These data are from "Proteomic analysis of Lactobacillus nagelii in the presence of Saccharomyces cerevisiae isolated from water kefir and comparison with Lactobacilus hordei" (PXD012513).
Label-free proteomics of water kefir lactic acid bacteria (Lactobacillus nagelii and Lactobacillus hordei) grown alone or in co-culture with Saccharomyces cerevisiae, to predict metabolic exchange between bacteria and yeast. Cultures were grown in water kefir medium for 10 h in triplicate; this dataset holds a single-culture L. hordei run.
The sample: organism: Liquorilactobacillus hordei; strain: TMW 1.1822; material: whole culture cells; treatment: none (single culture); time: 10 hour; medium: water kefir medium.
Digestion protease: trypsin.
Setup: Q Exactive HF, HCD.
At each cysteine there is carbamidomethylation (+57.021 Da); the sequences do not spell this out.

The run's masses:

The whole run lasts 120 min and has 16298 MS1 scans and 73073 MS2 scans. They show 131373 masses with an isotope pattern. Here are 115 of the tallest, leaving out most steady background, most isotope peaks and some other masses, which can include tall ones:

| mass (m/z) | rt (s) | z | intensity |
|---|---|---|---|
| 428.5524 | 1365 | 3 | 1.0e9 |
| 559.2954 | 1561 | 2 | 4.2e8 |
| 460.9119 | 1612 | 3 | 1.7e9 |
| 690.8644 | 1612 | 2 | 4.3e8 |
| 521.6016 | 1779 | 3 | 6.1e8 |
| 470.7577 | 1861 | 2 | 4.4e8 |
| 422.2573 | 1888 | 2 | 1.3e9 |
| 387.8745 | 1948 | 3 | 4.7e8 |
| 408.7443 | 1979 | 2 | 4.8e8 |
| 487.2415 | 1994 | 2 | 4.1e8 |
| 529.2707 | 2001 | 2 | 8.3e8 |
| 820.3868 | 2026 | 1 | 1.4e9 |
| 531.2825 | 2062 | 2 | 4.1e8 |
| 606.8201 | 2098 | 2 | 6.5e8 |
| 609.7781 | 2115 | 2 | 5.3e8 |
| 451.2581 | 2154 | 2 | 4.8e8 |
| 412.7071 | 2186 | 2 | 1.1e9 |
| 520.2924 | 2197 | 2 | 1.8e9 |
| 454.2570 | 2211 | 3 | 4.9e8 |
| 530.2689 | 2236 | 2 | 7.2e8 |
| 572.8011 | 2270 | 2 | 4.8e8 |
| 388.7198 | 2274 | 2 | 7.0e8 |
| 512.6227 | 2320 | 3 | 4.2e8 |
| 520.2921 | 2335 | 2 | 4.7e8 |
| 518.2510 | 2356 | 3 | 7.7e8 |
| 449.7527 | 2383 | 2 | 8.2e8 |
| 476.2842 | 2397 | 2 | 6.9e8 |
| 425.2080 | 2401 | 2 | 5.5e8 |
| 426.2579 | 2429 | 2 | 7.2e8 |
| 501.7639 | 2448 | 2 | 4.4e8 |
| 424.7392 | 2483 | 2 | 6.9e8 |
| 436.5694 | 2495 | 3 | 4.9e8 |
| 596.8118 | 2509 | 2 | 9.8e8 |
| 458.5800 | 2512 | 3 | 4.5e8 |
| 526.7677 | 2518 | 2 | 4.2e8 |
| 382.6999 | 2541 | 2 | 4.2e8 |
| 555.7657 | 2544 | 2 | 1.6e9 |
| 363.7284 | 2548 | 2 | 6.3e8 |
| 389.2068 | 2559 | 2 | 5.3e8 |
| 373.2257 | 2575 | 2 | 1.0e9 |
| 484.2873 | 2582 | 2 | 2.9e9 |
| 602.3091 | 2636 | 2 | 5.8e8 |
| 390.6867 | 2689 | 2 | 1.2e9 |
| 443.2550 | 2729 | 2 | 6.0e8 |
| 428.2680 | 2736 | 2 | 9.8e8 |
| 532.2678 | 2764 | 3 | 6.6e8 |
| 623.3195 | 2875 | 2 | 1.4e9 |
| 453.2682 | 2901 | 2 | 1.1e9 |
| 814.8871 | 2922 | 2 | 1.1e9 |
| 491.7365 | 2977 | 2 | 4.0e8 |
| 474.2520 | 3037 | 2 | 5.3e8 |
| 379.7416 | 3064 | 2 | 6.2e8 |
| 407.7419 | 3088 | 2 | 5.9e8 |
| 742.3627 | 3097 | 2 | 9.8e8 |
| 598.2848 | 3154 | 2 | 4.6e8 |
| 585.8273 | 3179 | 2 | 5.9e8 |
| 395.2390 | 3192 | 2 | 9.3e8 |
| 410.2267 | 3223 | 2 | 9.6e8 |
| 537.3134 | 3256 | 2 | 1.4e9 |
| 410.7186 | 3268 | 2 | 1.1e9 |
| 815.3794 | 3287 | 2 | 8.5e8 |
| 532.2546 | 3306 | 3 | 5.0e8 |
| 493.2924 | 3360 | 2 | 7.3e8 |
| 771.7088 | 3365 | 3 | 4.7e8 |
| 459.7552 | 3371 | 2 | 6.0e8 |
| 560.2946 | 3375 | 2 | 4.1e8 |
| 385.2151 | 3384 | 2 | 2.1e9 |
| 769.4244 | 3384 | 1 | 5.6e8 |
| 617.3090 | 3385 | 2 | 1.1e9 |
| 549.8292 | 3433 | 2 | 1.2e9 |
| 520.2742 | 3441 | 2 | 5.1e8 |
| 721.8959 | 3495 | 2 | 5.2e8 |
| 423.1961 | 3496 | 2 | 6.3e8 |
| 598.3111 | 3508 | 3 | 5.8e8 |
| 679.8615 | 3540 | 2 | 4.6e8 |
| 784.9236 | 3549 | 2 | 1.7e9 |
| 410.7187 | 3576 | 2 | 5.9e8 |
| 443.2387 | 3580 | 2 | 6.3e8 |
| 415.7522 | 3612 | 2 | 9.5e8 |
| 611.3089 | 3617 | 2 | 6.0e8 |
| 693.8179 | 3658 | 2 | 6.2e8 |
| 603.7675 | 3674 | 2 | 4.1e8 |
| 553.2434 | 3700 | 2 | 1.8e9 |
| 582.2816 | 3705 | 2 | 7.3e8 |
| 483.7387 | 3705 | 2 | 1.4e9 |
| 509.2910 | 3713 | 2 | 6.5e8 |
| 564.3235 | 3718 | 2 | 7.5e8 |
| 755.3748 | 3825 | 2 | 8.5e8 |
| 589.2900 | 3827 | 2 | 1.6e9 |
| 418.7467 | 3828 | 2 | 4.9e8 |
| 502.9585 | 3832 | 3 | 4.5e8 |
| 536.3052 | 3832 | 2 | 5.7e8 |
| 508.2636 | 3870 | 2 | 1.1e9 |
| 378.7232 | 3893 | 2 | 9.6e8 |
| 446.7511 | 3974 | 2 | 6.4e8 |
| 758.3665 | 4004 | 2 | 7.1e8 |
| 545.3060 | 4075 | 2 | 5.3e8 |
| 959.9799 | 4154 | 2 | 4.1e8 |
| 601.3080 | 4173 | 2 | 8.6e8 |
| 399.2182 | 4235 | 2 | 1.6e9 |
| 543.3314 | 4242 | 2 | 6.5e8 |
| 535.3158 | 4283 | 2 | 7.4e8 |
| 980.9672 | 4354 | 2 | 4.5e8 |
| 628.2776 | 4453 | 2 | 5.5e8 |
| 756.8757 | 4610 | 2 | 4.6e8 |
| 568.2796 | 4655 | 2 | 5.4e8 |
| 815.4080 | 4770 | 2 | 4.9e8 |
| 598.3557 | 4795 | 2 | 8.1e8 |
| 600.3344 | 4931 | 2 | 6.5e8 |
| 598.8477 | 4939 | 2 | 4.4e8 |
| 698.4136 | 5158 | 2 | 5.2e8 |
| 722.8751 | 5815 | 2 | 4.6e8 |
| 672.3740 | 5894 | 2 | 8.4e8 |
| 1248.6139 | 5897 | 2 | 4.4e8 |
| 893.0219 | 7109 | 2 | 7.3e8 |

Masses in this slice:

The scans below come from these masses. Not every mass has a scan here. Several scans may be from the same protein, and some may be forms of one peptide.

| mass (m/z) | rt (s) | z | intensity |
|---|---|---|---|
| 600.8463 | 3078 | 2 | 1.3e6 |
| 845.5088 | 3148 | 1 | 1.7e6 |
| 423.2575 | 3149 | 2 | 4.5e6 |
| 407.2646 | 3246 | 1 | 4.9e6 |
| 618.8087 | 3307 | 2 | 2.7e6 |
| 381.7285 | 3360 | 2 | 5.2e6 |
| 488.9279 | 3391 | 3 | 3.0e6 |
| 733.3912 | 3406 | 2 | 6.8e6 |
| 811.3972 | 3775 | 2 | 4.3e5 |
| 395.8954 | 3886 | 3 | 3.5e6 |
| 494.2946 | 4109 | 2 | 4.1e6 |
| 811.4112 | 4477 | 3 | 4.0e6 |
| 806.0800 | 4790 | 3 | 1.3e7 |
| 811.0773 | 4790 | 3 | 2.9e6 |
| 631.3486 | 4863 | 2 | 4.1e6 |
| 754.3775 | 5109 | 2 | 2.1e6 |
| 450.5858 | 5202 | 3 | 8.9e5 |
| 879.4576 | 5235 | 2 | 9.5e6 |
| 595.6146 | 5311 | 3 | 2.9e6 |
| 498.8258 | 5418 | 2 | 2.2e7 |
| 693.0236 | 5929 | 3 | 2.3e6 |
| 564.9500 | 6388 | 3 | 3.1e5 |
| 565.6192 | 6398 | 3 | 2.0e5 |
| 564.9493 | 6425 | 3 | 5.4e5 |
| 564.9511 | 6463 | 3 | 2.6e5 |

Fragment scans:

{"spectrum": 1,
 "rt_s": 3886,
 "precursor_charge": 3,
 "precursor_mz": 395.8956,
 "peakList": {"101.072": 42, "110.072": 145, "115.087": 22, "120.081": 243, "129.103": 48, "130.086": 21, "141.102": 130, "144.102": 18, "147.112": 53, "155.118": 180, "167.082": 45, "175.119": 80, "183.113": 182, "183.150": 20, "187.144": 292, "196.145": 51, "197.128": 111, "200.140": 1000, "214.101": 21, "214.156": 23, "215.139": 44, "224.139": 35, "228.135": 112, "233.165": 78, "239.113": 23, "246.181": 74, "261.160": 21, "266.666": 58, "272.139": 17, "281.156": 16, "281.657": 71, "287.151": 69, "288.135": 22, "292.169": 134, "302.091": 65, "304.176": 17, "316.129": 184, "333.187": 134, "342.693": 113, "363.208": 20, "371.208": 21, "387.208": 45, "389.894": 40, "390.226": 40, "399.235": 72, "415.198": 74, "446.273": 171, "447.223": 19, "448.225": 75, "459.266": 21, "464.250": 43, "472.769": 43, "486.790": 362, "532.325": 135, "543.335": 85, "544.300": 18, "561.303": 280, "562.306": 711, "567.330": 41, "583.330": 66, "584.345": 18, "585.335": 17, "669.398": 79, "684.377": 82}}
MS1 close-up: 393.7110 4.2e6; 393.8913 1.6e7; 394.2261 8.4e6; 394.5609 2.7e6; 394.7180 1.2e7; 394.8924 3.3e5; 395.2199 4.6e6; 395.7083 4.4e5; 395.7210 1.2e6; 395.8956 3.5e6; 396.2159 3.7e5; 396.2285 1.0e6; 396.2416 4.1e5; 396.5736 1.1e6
Peak identities:
175.119	y1 +R
333.187	y3 +SA
446.273	y4 +I
583.330	y5 +H
292.169	y5²⁺
684.377	y6 +T
342.693	y6²⁺
399.235	y7²⁺ +L
472.769	y8²⁺ +F
224.139	b2-H2O
371.208	b3-H2O
585.335	b5-H2O
101.072	a1
214.156	a2
389.894	precursor-H2O³⁺
110.072	Imm-H
120.081	Imm-F
390.226	precursor-H2O³⁺ M+1
Peptide: QLFLTHISAR
Probability: 0.99
From: Ribonuclease Z (rnz, A0A3S6QPZ8, Liquorilactobacillus hordei)

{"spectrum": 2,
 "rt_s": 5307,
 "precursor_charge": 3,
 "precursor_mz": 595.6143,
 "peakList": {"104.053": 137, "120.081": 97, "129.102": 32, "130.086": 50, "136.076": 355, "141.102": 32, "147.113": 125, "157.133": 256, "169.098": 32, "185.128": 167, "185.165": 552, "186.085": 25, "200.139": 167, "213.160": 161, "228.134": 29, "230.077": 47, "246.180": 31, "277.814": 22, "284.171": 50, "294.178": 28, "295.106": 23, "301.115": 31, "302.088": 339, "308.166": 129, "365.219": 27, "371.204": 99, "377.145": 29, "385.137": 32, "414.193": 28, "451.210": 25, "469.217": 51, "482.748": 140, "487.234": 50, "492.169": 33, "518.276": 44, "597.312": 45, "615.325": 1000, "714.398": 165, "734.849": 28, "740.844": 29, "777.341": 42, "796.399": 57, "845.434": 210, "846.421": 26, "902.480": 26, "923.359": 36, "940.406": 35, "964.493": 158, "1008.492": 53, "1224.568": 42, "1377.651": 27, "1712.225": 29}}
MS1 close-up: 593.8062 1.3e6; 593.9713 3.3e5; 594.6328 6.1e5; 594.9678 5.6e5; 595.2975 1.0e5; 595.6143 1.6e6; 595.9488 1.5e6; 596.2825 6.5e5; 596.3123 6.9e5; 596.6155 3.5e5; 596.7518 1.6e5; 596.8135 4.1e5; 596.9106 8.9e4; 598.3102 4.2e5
Peak identities:
147.113	y1 +K
284.171	y2 +H
371.204	y3 +S
518.276	y4 +F
615.325	y5 +P
308.166	y5²⁺
714.398	y6 +V
845.434	y7 +M
1008.492	y8 +Y
1224.568	y10 +DT
185.128	b2 +LA
414.193	b4 +ND
777.341	b7 +FDT
940.406	b8 +Y
129.102	y1-H2O
130.086	y1-NH3
597.312	y5-H2O
157.133	a2
186.085	internal AN
230.077	internal ND
301.115	internal AND
377.145	internal NDF
469.217	internal PFSH
492.169	internal NDFD
104.053	Imm-M
120.081	Imm-F
136.076	Imm-Y
Peptide: LANDFDTYMVPFSHK
Probability: 0.99
From: Ribonuclease Z (rnz, A0A3S6QPZ8, Liquorilactobacillus hordei)

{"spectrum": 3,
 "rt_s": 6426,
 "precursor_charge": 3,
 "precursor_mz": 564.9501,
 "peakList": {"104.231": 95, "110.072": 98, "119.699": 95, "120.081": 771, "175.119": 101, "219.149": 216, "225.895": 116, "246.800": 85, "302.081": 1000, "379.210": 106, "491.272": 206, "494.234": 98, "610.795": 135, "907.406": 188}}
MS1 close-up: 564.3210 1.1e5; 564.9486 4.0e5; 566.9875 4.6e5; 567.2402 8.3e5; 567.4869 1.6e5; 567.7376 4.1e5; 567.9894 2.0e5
Peak identities:
175.119	y1 +R
379.210	y3 +FG
494.234	y4 +D
907.406	y7 +HFE
219.149	a2
110.072	Imm-H
120.081	Imm-F
Peptide: VFPESLLHFEDFGR
Probability: 0.90
From: Malolactic enzyme (BSQ49_00010, A0A3S6QLT8, Liquorilactobacillus hordei)

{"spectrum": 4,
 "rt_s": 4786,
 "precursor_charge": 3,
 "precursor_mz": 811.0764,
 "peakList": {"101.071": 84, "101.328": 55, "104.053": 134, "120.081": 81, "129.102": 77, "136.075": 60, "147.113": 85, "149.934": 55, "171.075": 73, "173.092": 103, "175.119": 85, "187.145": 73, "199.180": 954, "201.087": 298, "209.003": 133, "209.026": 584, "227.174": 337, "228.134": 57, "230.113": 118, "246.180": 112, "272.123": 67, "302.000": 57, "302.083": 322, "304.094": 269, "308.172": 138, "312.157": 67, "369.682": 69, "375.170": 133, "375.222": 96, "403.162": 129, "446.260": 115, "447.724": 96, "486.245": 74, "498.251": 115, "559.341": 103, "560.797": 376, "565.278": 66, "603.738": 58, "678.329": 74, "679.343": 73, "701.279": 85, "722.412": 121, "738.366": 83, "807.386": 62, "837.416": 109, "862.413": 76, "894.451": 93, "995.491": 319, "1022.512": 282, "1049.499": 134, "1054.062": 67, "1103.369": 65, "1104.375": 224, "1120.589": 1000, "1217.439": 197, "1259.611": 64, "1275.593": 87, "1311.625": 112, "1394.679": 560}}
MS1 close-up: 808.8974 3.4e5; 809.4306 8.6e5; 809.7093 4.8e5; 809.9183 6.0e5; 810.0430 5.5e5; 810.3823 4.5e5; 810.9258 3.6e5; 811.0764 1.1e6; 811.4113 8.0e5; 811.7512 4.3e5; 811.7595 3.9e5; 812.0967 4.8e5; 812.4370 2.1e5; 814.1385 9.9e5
Peak identities:
147.113	y1 +K
246.180	y2 +V
1120.589	y10
560.797	y10²⁺
308.172	b3 +AVH
738.366	b7
369.682	b7²⁺
837.416	b8 +V
894.451	b9 +G
447.724	b9²⁺
995.491	b10 +T
498.251	b10²⁺
1311.625	b13 +STQ
129.102	y1-H2O
101.071	Imm-Q
104.053	Imm-M
120.081	Imm-F
Peptide: AVHPSVM(ox)VGTSTQPGTFTEEIVK
Probability: 0.90
From: Malolactic enzyme (BSQ49_00010, A0A3S6QLT8, Liquorilactobacillus hordei)
Probably mixed in: IIGSEVDNAYLAEVK, charge 2, m/z 810.93; its peaks: b2 227.174, y3 375.222, y4 446.260, y5 559.341, y9 1022.512, y13 1394.679

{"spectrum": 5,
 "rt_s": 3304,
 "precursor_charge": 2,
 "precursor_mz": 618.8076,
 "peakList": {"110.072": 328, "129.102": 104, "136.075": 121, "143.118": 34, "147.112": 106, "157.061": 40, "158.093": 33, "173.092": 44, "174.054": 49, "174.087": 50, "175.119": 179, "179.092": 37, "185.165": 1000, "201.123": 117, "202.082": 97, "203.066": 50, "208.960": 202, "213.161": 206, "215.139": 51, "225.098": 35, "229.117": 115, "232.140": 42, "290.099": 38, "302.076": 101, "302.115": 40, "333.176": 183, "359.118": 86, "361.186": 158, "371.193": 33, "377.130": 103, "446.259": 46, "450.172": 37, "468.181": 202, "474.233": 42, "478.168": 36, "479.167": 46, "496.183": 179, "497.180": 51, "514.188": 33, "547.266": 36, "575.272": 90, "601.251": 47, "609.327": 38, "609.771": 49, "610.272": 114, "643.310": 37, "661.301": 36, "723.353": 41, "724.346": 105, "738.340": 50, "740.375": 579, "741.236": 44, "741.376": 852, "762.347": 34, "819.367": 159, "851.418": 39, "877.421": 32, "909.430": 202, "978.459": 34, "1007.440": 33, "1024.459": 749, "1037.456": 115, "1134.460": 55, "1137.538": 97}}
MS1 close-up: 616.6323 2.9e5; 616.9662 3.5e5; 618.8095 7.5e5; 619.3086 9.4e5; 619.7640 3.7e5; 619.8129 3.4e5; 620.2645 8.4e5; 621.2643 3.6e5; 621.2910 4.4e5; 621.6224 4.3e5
Peak identities:
147.112	y1 +K
333.176	y3 +GE
446.259	y4 +L
609.327	y5 +Y
724.346	y6 +D
909.430	y8 +GQ
1024.459	y9 +D
1137.538	y10 +I
213.161	b2 +VI
129.102	y1-H2O
185.165	a2
136.075	Imm-Y
Peptide: VIDGQDYLGEK
Probability: 0.99
From: Ribonuclease Z (rnz, A0A3S6QPZ8, Liquorilactobacillus hordei)

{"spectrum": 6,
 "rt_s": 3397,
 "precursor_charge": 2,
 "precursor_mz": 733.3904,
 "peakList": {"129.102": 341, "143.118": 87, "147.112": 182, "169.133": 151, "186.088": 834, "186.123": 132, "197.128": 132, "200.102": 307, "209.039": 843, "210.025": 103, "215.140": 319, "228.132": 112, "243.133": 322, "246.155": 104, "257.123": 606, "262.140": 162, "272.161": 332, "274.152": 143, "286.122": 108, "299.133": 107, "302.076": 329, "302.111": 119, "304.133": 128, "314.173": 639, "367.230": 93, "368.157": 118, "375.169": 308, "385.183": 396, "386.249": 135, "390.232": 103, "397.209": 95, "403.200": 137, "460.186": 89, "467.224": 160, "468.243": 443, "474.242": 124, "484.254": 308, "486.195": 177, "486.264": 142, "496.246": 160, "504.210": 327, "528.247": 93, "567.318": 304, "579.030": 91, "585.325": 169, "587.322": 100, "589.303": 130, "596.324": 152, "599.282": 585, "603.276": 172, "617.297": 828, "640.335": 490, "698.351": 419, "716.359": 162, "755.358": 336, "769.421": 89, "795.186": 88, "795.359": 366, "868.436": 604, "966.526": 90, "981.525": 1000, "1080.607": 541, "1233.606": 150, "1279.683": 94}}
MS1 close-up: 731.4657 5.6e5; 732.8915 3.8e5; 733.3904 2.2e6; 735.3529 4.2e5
Peak identities:
147.112	y1 +K
262.140	y2 +D
390.232	y3 +K
640.335	y5 +SY
755.358	y6 +D
868.436	y7 +L
981.525	y8 +I
1080.607	y9 +V
1279.683	y11 +AQ
186.088	b2 +AN
257.123	b3 +A
385.183	b4 +Q
484.254	b5 +V
129.102	y1-H2O
596.324	y10-NH3²⁺
368.157	b4-NH3
467.224	b5-NH3
Peptide: ANAQVILDSYKDK picked at isotope +1
Probability: 0.99
From: Malolactic enzyme (BSQ49_00010, A0A3S6QLT8, Liquorilactobacillus hordei)

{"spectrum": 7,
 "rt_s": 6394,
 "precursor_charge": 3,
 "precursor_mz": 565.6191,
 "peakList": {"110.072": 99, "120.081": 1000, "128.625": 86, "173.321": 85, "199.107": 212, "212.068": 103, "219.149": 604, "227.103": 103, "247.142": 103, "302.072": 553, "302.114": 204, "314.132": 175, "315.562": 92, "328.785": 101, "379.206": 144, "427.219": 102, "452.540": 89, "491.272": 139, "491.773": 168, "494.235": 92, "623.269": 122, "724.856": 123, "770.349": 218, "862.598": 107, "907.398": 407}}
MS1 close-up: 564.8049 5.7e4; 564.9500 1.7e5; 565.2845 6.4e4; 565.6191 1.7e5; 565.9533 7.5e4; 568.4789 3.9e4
Peak identities:
379.206	y3 +FGR
494.235	y4 +D
623.269	y5 +E
770.349	y6 +F
907.398	y7 +H
247.142	b2 +VF
219.149	a2
199.107	internal PE-CO
227.103	internal PE
314.132	internal PES
110.072	Imm-H
120.081	Imm-F
Peptide: VFPESLLHFEDFGR picked at isotope +2
Probability: 0.90
From: Malolactic enzyme (BSQ49_00010, A0A3S6QLT8, Liquorilactobacillus hordei)

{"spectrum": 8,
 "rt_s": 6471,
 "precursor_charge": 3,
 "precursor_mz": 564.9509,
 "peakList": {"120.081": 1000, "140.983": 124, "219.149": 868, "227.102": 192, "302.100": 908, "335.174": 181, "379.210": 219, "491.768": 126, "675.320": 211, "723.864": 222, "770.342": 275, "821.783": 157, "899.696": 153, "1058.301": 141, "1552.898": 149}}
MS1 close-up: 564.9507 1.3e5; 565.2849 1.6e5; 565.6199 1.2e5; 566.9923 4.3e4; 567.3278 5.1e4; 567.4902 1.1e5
Peak identities:
379.210	y3 +FGR
770.342	y6 +FED
675.320	y11²⁺
723.864	y12²⁺ +P
219.149	a2
227.102	internal PE
120.081	Imm-F
Peptide: VFPESLLHFEDFGR
Probability: 0.90
From: Malolactic enzyme (BSQ49_00010, A0A3S6QLT8, Liquorilactobacillus hordei)

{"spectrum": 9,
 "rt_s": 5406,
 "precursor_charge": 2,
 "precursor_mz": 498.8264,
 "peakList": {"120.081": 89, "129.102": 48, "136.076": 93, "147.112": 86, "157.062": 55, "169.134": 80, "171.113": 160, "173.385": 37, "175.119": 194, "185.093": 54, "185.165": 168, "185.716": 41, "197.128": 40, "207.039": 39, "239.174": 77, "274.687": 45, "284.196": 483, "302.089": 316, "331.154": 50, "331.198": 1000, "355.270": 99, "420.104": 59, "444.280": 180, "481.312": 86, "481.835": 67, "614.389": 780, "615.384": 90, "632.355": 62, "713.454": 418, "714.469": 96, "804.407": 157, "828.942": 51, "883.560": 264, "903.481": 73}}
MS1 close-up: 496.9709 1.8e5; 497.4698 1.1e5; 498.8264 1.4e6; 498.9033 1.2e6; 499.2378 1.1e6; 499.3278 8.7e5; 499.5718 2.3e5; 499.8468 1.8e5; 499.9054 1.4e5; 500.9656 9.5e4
Peak identities:
147.112	y1 +K
331.198	y3 +PS
444.280	y4 +L
614.389	y6 +GI
713.454	y7 +V
883.560	y9 +GL
171.113	b2 +LG
284.196	b3 +L
129.102	y1-H2O
185.093	internal PS
Peptide: LGLVGILPSK
Probability: 0.99
From: Malolactic enzyme (BSQ49_00010, A0A3S6QLT8, Liquorilactobacillus hordei)

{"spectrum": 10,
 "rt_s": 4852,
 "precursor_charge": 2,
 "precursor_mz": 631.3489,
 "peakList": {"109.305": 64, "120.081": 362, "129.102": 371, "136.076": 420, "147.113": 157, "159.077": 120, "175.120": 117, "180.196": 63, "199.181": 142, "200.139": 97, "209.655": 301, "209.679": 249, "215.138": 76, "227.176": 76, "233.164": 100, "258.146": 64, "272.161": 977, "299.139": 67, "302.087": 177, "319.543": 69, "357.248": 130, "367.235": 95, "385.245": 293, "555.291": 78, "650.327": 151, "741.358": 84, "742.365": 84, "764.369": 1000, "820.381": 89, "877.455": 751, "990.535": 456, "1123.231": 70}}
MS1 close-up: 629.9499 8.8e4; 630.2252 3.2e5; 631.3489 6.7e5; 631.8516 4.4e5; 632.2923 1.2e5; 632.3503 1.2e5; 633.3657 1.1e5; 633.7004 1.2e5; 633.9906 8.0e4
Peak identities:
175.120	y1 +R
650.327	y5
764.369	y6 +N
877.455	y7 +I
990.535	y8 +L
159.077	b2 +TG
272.161	b3 +L
385.245	b4 +L
367.235	b4-H2O
357.248	a4
199.181	internal LL-CO
227.176	internal LL
120.081	Imm-F
Peptide: TGLLINEAQFR
Probability: 0.99
From: Ribonuclease Z (rnz, A0A3S6QPZ8, Liquorilactobacillus hordei)

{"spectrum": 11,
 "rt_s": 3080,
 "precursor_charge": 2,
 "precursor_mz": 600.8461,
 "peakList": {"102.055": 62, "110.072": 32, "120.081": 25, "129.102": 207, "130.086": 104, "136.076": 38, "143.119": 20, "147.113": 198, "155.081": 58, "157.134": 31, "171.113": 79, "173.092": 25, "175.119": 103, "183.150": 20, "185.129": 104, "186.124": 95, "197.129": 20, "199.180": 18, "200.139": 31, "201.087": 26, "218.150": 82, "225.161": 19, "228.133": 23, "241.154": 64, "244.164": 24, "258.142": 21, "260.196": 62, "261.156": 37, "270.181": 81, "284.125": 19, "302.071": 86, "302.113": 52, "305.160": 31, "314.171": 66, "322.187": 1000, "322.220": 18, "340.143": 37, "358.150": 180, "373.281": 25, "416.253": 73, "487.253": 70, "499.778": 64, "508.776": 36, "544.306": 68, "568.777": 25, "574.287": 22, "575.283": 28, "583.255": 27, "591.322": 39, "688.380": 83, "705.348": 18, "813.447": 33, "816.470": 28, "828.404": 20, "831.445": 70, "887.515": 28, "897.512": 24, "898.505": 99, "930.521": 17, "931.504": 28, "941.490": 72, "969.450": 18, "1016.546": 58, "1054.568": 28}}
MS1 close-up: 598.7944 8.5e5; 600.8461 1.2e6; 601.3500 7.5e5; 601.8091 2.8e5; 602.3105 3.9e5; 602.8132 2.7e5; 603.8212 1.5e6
Peak identities:
147.113	y1 +K
260.196	y2 +I
373.281	y3 +L
688.380	y6 +AED
816.470	y7 +K
887.515	y8 +A
1016.546	y9 +E
508.776	y9²⁺
544.306	y10²⁺ +A
185.129	b2 +LA
314.171	b3 +E
828.404	b8
941.490	b9 +L
1054.568	b10 +I
129.102	y1-H2O
130.086	y1-NH3
499.778	y9-H2O²⁺
157.134	a2
102.055	Imm-E
Peptide: LAEAKAEDLIK
Probability: 0.99
From: Malolactic enzyme (BSQ49_00010, A0A3S6QLT8, Liquorilactobacillus hordei)

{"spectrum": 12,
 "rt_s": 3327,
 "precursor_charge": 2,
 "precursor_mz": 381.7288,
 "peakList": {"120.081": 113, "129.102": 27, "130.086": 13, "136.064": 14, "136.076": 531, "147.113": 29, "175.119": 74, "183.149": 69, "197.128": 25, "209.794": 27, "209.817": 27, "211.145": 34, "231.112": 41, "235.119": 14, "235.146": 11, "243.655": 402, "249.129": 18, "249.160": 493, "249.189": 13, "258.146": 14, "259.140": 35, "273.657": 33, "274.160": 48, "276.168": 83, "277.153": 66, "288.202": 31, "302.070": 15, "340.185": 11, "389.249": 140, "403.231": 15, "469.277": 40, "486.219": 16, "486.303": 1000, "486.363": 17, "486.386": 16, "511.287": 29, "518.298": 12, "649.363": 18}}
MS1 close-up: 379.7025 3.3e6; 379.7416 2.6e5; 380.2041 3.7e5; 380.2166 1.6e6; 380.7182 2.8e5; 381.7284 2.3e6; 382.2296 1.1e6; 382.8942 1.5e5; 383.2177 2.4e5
Peak identities: -
Peptide: unassigned

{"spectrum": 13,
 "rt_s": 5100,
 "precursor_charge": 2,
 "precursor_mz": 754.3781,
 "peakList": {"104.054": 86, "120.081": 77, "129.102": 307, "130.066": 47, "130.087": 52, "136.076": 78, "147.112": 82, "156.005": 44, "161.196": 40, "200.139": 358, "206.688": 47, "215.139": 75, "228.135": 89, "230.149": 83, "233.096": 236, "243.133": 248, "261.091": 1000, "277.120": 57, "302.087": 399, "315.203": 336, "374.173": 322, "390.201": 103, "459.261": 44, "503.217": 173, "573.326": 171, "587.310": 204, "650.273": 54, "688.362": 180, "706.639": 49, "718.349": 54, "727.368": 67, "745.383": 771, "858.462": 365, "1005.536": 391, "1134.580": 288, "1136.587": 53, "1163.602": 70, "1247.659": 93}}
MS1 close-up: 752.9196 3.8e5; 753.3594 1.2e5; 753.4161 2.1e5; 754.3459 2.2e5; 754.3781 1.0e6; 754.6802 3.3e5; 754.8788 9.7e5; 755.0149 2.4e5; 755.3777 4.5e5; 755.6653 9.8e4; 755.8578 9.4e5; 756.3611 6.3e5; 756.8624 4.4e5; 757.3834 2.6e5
Peak identities:
147.112	y1 +K
315.203	y3 +PA
459.261	y5 +GS
587.310	y7 +GA
688.362	y8 +T
745.383	y9 +G
858.462	y10 +L
1005.536	y11 +F
1134.580	y12 +E
1247.659	y13 +I
261.091	b2 +ME
374.173	b3 +I
503.217	b4 +E
129.102	y1-H2O
130.087	y1-NH3
200.139	y2-H2O
727.368	y9-H2O
233.096	a2
215.139	internal EI-CO
243.133	internal EI
277.120	internal EF
390.201	internal IEF
104.054	Imm-M
120.081	Imm-F
Peptide: MEIEFLGTGAGSPAK
Probability: 0.90
Lower-ranked matches: MELEFLGTGAGSPAK (0.10)
The I/L forms fit the peaks equally well.
From: Ribonuclease Z (rnz, A0A3S6QPZ8, Liquorilactobacillus hordei)

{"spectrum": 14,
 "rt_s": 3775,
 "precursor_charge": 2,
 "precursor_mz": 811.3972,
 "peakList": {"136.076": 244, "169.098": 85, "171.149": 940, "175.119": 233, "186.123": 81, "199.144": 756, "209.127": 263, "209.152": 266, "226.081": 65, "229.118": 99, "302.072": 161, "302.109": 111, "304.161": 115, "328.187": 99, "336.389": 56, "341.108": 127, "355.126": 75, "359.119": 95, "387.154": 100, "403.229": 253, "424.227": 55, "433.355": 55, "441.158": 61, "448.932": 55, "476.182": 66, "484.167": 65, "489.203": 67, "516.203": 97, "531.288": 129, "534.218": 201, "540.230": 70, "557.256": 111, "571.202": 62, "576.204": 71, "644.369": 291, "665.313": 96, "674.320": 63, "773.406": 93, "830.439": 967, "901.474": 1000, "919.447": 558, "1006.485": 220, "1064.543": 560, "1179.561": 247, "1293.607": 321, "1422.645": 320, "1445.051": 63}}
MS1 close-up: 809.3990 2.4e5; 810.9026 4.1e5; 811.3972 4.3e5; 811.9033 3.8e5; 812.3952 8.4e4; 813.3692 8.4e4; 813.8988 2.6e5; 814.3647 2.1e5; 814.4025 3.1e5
Peak identities:
175.119	y1 +R
304.161	y2 +E
403.229	y3 +V
531.288	y4 +Q
644.369	y5 +L
773.406	y6 +E
830.439	y7 +G
901.474	y8 +A
1064.543	y9 +Y
1179.561	y10 +D
1293.607	y11 +N
1422.645	y12 +E
199.144	b2 +VV
328.187	b3 +E
557.256	b5 +ND
540.230	b5-NH3
171.149	a2
229.118	internal VE
341.108	internal END-H2O
359.119	internal END
136.076	Imm-Y
Peptide: VVENDYAGELQVER picked at isotope +1
Probability: 0.99
From: Ribonuclease Z (rnz, A0A3S6QPZ8, Liquorilactobacillus hordei)

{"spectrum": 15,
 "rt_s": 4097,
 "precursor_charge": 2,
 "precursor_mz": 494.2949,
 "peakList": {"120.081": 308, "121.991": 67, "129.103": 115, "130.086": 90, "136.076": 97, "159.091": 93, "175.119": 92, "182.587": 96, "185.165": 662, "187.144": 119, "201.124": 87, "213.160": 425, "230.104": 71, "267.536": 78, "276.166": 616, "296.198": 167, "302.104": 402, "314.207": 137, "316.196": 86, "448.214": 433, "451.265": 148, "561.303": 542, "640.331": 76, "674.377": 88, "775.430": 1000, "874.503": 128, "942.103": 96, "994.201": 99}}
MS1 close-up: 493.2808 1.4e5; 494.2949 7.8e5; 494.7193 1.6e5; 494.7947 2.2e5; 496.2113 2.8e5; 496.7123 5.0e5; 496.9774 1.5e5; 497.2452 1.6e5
Peak identities:
175.119	y1 +R
276.166	y2 +T
448.214	y4 +GD
561.303	y5 +L
674.377	y6 +I
775.430	y7 +T
874.503	y8 +V
213.160	b2 +IV
314.207	b3 +T
296.198	b3-H2O
185.165	a2
201.124	internal VT
Peptide: IVTILGDTR
Probability: 0.99
From: Ribonuclease Z (rnz, A0A3S6QPZ8, Liquorilactobacillus hordei)

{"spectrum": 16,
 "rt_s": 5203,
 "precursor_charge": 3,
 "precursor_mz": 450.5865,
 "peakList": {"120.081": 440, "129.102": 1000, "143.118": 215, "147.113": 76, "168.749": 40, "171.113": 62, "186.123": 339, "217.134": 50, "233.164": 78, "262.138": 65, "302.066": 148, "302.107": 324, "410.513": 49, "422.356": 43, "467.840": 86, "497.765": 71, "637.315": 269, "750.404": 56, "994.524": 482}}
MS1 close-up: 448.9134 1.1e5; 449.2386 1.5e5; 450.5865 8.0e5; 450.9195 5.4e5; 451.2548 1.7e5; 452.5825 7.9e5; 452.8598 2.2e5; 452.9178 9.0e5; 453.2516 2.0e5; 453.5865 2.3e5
Peak identities:
147.113	y1 +K
262.138	y2 +D
637.315	y5 +DFI
750.404	y6 +L
994.524	y8 +PF
497.765	y8²⁺
171.113	b2 +VA
129.102	y1-H2O
143.118	a2
186.123	internal GK
120.081	Imm-F
Peptide: VAGKPFLDFIDK
Probability: 0.99
From: Malolactic enzyme (BSQ49_00010, A0A3S6QLT8, Liquorilactobacillus hordei)

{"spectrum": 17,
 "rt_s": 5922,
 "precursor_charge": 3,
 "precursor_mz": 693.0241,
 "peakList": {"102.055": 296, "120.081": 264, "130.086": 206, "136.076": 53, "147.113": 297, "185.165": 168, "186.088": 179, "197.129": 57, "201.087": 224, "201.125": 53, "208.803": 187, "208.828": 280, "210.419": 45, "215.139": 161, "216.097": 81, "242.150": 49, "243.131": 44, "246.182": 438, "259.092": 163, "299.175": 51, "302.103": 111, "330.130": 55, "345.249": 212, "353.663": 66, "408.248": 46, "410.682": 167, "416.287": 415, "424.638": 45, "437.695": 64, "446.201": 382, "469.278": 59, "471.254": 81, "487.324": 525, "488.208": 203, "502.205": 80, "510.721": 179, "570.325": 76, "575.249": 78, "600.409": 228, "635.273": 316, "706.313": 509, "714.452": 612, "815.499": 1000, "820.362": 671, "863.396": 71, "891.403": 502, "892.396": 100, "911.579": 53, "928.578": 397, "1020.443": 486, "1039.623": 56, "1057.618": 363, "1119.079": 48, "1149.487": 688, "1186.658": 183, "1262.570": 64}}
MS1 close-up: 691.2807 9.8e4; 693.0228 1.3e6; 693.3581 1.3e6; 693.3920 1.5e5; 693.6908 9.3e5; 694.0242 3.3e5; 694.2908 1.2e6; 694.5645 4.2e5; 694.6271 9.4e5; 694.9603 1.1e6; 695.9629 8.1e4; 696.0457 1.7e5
Peak identities:
147.113	y1 +K
246.182	y2 +V
345.249	y3 +V
416.287	y4 +A
487.324	y5 +A
600.409	y6 +L
714.452	y7 +N
815.499	y8 +T
408.248	y8²⁺
928.578	y9 +L
1057.618	y10 +E
1186.658	y11 +E
488.208	b4
635.273	b5 +F
706.313	b6 +A
353.663	b6²⁺
820.362	b7 +N
410.682	b7²⁺
891.403	b8 +A
446.201	b8²⁺
1020.443	b9 +E
510.721	b9²⁺
1149.487	b10 +E
575.249	b10²⁺
1262.570	b11 +L
130.086	y1-NH3
1039.623	y10-H2O
437.695	b8-NH3²⁺
502.205	b9-NH3²⁺
863.396	a8
186.088	internal AN
197.129	internal LT-H2O
201.087	internal AE
215.139	internal LT
216.097	internal TN
242.150	internal AAV
259.092	internal EE
330.130	internal AEE
102.055	Imm-E
120.081	Imm-F
Peptide: DRSEFANAEELTNLAAVVK
Probability: 0.99
From: Malolactic enzyme (BSQ49_00010, A0A3S6QLT8, Liquorilactobacillus hordei)

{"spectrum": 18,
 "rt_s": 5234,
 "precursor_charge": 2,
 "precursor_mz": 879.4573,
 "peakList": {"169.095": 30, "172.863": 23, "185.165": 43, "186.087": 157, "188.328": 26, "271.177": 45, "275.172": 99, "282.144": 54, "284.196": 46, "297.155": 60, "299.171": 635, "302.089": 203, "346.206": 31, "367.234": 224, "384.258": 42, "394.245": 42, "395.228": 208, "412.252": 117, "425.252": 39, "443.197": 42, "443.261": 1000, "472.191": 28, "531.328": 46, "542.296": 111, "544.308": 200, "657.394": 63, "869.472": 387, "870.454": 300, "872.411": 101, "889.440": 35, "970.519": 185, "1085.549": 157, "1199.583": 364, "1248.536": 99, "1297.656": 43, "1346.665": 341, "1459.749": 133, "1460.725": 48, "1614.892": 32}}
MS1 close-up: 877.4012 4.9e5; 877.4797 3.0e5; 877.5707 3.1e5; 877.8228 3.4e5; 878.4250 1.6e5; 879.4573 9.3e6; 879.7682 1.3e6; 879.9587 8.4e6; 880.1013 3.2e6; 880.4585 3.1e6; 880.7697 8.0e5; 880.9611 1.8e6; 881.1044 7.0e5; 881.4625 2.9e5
Peak identities:
275.172	y2 +QK
346.206	y3 +A
443.261	y4 +P
544.308	y5 +T
657.394	y6 +L
869.472	y8 +PD
970.519	y9 +T
1085.549	y10 +D
1199.583	y11 +N
1346.665	y12 +F
1459.749	y13 +L
186.087	b2 +QG
299.171	b3 +L
412.252	b4 +L
889.440	b8
425.252	y4-H2O
282.144	b3-NH3
394.245	b4-H2O
395.228	b4-NH3
542.296	b5-NH3
872.411	b8-NH3
1297.656	b12-H2O
271.177	a3
384.258	a4
870.454	precursor-H2O²⁺
169.095	internal PA
284.196	internal GLL
297.155	internal PAQ
Peptide: QGLLFNDTPDLTPAQK
Probability: 0.99
From: Malolactic enzyme (BSQ49_00010, A0A3S6QLT8, Liquorilactobacillus hordei)

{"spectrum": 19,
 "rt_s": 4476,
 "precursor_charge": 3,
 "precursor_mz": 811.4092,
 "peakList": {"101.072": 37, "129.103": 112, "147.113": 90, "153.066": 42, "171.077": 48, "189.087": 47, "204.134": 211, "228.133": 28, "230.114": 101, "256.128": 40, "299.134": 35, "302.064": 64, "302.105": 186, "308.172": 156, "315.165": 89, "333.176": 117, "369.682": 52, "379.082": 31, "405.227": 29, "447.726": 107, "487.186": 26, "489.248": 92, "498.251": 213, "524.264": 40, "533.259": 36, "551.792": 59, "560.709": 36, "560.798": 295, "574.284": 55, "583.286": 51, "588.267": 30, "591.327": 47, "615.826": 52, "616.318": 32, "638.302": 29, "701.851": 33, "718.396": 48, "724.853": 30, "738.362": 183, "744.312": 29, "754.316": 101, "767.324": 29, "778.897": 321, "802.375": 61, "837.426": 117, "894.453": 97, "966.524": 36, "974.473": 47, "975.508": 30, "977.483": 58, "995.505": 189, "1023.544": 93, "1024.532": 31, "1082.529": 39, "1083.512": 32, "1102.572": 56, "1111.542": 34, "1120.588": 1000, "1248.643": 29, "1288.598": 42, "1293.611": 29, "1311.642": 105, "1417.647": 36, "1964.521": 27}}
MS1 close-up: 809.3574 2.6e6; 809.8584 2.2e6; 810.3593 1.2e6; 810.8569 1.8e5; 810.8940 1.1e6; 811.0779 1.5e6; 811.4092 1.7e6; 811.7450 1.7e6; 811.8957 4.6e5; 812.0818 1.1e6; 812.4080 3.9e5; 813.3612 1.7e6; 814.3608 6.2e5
Peak identities:
147.113	y1 +K
718.396	y6
966.524	y8 +TF
1023.544	y9 +G
1120.588	y10 +P
560.798	y10²⁺
1248.643	y11 +Q
308.172	b3 +AVH
405.227	b4 +P
591.327	b6 +SV
738.362	b7 +M(ox)
369.682	b7²⁺
837.426	b8 +V
894.453	b9 +G
447.726	b9²⁺
995.505	b10 +T
498.251	b10²⁺
1082.529	b11 +S
1311.642	b13 +TQ
129.103	y1-H2O
1102.572	y10-H2O
551.792	y10-H2O²⁺
615.826	y11-H2O²⁺
616.318	y11-NH3²⁺
977.483	b10-H2O
489.248	b10-H2O²⁺
583.286	b12-H2O²⁺
1293.611	b13-H2O
724.853	b15-NH3²⁺
171.077	internal TS-H2O
189.087	internal TS
230.114	internal TQ
256.128	internal PGT
101.072	Imm-Q
Peptide: AVHPSVM(ox)VGTSTQPGTFTEEIVK picked at isotope +1
Probability: 0.99
From: Malolactic enzyme (BSQ49_00010, A0A3S6QLT8, Liquorilactobacillus hordei)

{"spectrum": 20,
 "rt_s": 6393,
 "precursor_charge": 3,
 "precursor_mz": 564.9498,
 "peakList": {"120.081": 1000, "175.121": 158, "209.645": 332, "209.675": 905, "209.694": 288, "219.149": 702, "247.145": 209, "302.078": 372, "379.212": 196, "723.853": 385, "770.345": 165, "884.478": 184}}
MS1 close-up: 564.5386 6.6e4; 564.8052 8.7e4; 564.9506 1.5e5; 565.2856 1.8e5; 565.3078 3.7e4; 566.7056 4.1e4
Same precursor as scan 8. Shared peaks include scan 8's y3, y6 and y12²⁺.
Peak identities:
175.121	y1 +R
379.212	y3 +FG
770.345	y6 +FED
723.853	y12²⁺
247.145	b2 +VF
219.149	a2
120.081	Imm-F
Peptide: VFPESLLHFEDFGR
Probability: 0.85
From: Malolactic enzyme (BSQ49_00010, A0A3S6QLT8, Liquorilactobacillus hordei)

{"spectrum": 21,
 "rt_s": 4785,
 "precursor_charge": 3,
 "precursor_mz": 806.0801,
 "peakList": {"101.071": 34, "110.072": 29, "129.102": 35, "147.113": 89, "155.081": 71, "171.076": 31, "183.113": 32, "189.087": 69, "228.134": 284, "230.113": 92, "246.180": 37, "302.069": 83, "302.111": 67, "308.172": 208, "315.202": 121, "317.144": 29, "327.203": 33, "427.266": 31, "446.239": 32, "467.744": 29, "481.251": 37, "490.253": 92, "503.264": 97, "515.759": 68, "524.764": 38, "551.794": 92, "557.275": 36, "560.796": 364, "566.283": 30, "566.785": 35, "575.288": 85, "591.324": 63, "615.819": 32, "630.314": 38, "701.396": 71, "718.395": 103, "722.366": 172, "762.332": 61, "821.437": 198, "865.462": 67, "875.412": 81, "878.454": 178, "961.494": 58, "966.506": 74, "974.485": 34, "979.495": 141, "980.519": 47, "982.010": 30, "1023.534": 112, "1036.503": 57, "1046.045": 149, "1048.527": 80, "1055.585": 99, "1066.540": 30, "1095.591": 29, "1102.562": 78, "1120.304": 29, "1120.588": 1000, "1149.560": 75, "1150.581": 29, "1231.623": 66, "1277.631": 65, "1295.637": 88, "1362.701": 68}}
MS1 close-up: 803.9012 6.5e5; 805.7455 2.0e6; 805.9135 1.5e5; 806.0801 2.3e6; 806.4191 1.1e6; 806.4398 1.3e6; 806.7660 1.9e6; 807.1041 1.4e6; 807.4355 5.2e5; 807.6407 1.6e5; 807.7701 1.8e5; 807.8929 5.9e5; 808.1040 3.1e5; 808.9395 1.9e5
Peak identities:
147.113	y1 +K
246.180	y2 +V
718.395	y6
865.462	y7 +F
966.506	y8 +T
1023.534	y9 +G
1120.588	y10 +P
560.796	y10²⁺
308.172	b3 +AVH
591.324	b6 +PSV
722.366	b7 +M
821.437	b8 +V
878.454	b9 +G
979.495	b10 +T
490.253	b10²⁺
1066.540	b11 +S
1295.637	b13 +TQ
129.102	y1-H2O
503.264	y9-H2O²⁺
1102.562	y10-H2O
551.794	y10-H2O²⁺
1231.623	y11-NH3
615.819	y11-H2O²⁺
961.494	b10-H2O
481.251	b10-H2O²⁺
1048.527	b11-H2O
524.764	b11-H2O²⁺
1149.560	b12-H2O
575.288	b12-H2O²⁺
1277.631	b13-H2O
155.081	internal PG
171.076	internal TS-H2O
189.087	internal TS
230.113	internal TQ
317.144	internal STQ
101.071	Imm-Q
110.072	Imm-H
Peptide: AVHPSVMVGTSTQPGTFTEEIVK picked at isotope +1
Probability: 0.99
From: Malolactic enzyme (BSQ49_00010, A0A3S6QLT8, Liquorilactobacillus hordei)

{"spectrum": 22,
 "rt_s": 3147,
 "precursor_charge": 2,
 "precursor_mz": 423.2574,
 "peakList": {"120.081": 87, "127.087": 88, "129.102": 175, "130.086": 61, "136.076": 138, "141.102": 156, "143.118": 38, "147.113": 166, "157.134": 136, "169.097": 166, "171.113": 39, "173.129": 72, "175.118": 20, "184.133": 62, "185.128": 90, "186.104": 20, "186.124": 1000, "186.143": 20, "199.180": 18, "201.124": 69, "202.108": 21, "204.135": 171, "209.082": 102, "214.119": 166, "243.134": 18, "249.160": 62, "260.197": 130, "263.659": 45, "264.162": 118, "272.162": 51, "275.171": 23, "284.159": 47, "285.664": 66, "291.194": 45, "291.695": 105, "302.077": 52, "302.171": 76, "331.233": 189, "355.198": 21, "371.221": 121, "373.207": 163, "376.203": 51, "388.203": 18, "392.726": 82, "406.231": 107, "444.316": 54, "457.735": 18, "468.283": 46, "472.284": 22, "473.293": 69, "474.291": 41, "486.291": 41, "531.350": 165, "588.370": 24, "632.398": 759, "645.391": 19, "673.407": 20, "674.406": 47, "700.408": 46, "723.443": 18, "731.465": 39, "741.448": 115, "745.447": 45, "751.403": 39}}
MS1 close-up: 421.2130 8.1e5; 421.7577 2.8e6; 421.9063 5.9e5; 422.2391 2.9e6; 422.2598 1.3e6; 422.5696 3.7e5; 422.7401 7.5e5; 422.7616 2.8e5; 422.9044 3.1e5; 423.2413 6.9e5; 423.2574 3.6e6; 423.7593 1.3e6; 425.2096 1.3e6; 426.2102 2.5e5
Peak identities:
147.113	y1 +K
260.197	y2 +L
331.233	y3 +A
444.316	y4 +I
531.350	y5 +S
632.398	y6 +T
731.465	y7 +V
214.119	b2 +NV
129.102	y1-H2O
130.086	y1-NH3
186.124	a2
157.134	internal IA-CO
173.129	internal VT-CO
185.128	internal IA
201.124	internal VT
272.162	internal SIA
284.159	internal TSI-H2O
302.171	internal TSI
373.207	internal TSIA
Peptide: NVTSIALK
Probability: 0.99
From: Ribonuclease Z (rnz, A0A3S6QPZ8, Liquorilactobacillus hordei)

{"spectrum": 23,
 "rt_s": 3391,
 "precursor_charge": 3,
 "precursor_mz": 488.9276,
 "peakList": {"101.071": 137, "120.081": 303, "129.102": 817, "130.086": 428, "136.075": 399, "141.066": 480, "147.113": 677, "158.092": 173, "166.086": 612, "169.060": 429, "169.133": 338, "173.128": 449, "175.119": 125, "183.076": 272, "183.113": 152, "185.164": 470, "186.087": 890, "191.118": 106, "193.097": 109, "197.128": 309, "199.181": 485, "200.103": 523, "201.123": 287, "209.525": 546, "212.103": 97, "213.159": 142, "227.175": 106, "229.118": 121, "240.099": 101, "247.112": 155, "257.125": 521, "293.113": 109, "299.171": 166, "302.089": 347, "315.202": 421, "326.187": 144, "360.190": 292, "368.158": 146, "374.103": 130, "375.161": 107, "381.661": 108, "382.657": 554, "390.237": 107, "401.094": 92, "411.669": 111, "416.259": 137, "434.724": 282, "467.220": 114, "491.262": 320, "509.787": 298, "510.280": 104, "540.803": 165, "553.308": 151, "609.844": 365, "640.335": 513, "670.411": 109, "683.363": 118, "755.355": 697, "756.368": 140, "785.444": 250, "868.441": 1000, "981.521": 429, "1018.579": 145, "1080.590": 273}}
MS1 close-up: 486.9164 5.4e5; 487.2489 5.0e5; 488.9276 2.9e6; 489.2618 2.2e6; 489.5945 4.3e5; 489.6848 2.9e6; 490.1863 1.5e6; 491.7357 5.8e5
Peak identities:
147.113	y1 +K
390.237	y3 +KD
553.308	y4 +Y
640.335	y5 +S
755.355	y6 +D
868.441	y7 +L
434.724	y7²⁺
981.521	y8 +I
491.262	y8²⁺
1080.590	y9 +V
540.803	y9²⁺
186.087	b2 +AN
257.125	b3 +A
129.102	y1-H2O
130.086	y1-NH3
169.060	b2-NH3
240.099	b3-NH3
368.158	b4-NH3
467.220	b5-NH3
158.092	a2
185.164	internal VI-CO
199.181	internal IL-CO
200.103	internal AQ
201.123	internal LD-CO
213.159	internal VI
227.175	internal IL
229.118	internal LD
299.171	internal AQV
101.071	Imm-Q
136.075	Imm-Y
Peptide: ANAQVILDSYKDK
Probability: 0.99
From: Malolactic enzyme (BSQ49_00010, A0A3S6QLT8, Liquorilactobacillus hordei)

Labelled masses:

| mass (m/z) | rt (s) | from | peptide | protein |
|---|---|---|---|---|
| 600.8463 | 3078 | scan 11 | LAEAKAEDLIK | Malolactic enzyme (A0A3S6QLT8) |
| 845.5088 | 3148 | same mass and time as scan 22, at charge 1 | NVTSIALK | rnz |
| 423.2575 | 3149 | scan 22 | NVTSIALK | rnz |
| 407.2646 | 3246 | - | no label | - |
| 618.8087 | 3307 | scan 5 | VIDGQDYLGEK | rnz |
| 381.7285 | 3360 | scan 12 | no label | - |
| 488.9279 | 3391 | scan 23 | ANAQVILDSYKDK | Malolactic enzyme (A0A3S6QLT8) |
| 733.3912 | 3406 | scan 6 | ANAQVILDSYKDK picked at isotope +1 | Malolactic enzyme (A0A3S6QLT8) |
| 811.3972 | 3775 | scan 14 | VVENDYAGELQVER picked at isotope +1 | rnz |
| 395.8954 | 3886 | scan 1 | QLFLTHISAR | rnz |
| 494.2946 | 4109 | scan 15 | IVTILGDTR | rnz |
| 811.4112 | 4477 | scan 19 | AVHPSVM(ox)VGTSTQPGTFTEEIVK picked at isotope +1 | Malolactic enzyme (A0A3S6QLT8) |
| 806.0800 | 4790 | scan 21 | AVHPSVMVGTSTQPGTFTEEIVK picked at isotope +1 | Malolactic enzyme (A0A3S6QLT8) |
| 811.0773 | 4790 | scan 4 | AVHPSVM(ox)VGTSTQPGTFTEEIVK | Malolactic enzyme (A0A3S6QLT8) |
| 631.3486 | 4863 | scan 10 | TGLLINEAQFR | rnz |
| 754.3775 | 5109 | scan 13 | MEIEFLGTGAGSPAK | rnz |
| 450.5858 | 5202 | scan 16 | VAGKPFLDFIDK | Malolactic enzyme (A0A3S6QLT8) |
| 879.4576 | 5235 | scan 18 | QGLLFNDTPDLTPAQK | Malolactic enzyme (A0A3S6QLT8) |
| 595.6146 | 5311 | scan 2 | LANDFDTYMVPFSHK | rnz |
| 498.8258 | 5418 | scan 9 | LGLVGILPSK | Malolactic enzyme (A0A3S6QLT8) |
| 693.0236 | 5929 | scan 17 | DRSEFANAEELTNLAAVVK | Malolactic enzyme (A0A3S6QLT8) |
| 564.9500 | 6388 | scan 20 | VFPESLLHFEDFGR | Malolactic enzyme (A0A3S6QLT8) |
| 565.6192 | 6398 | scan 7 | VFPESLLHFEDFGR picked at isotope +2 | Malolactic enzyme (A0A3S6QLT8) |
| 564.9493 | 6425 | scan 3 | VFPESLLHFEDFGR | Malolactic enzyme (A0A3S6QLT8) |
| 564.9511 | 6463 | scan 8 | VFPESLLHFEDFGR | Malolactic enzyme (A0A3S6QLT8) |

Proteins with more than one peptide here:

- Scans 1, 2, 5, 10, 13, 14, 15 and 22: 8 peptides of Ribonuclease Z (rnz, A0A3S6QPZ8, Liquorilactobacillus hordei). These scans cover residues 1-15, 18-25, 125-135, 152-165, 193-203, 208-216, 267-276 and 298-312 of its 312 residues.
- Scans 3, 4, 6, 7, 8, 9, 11, 16, 17, 18, 19, 20, 21 and 23: 8 peptides of Malolactic enzyme (BSQ49_00010, A0A3S6QLT8, Liquorilactobacillus hordei). These scans cover residues 27-36, 207-218, 226-252, 327-342, 347-388 and 408-418 of its 541 residues.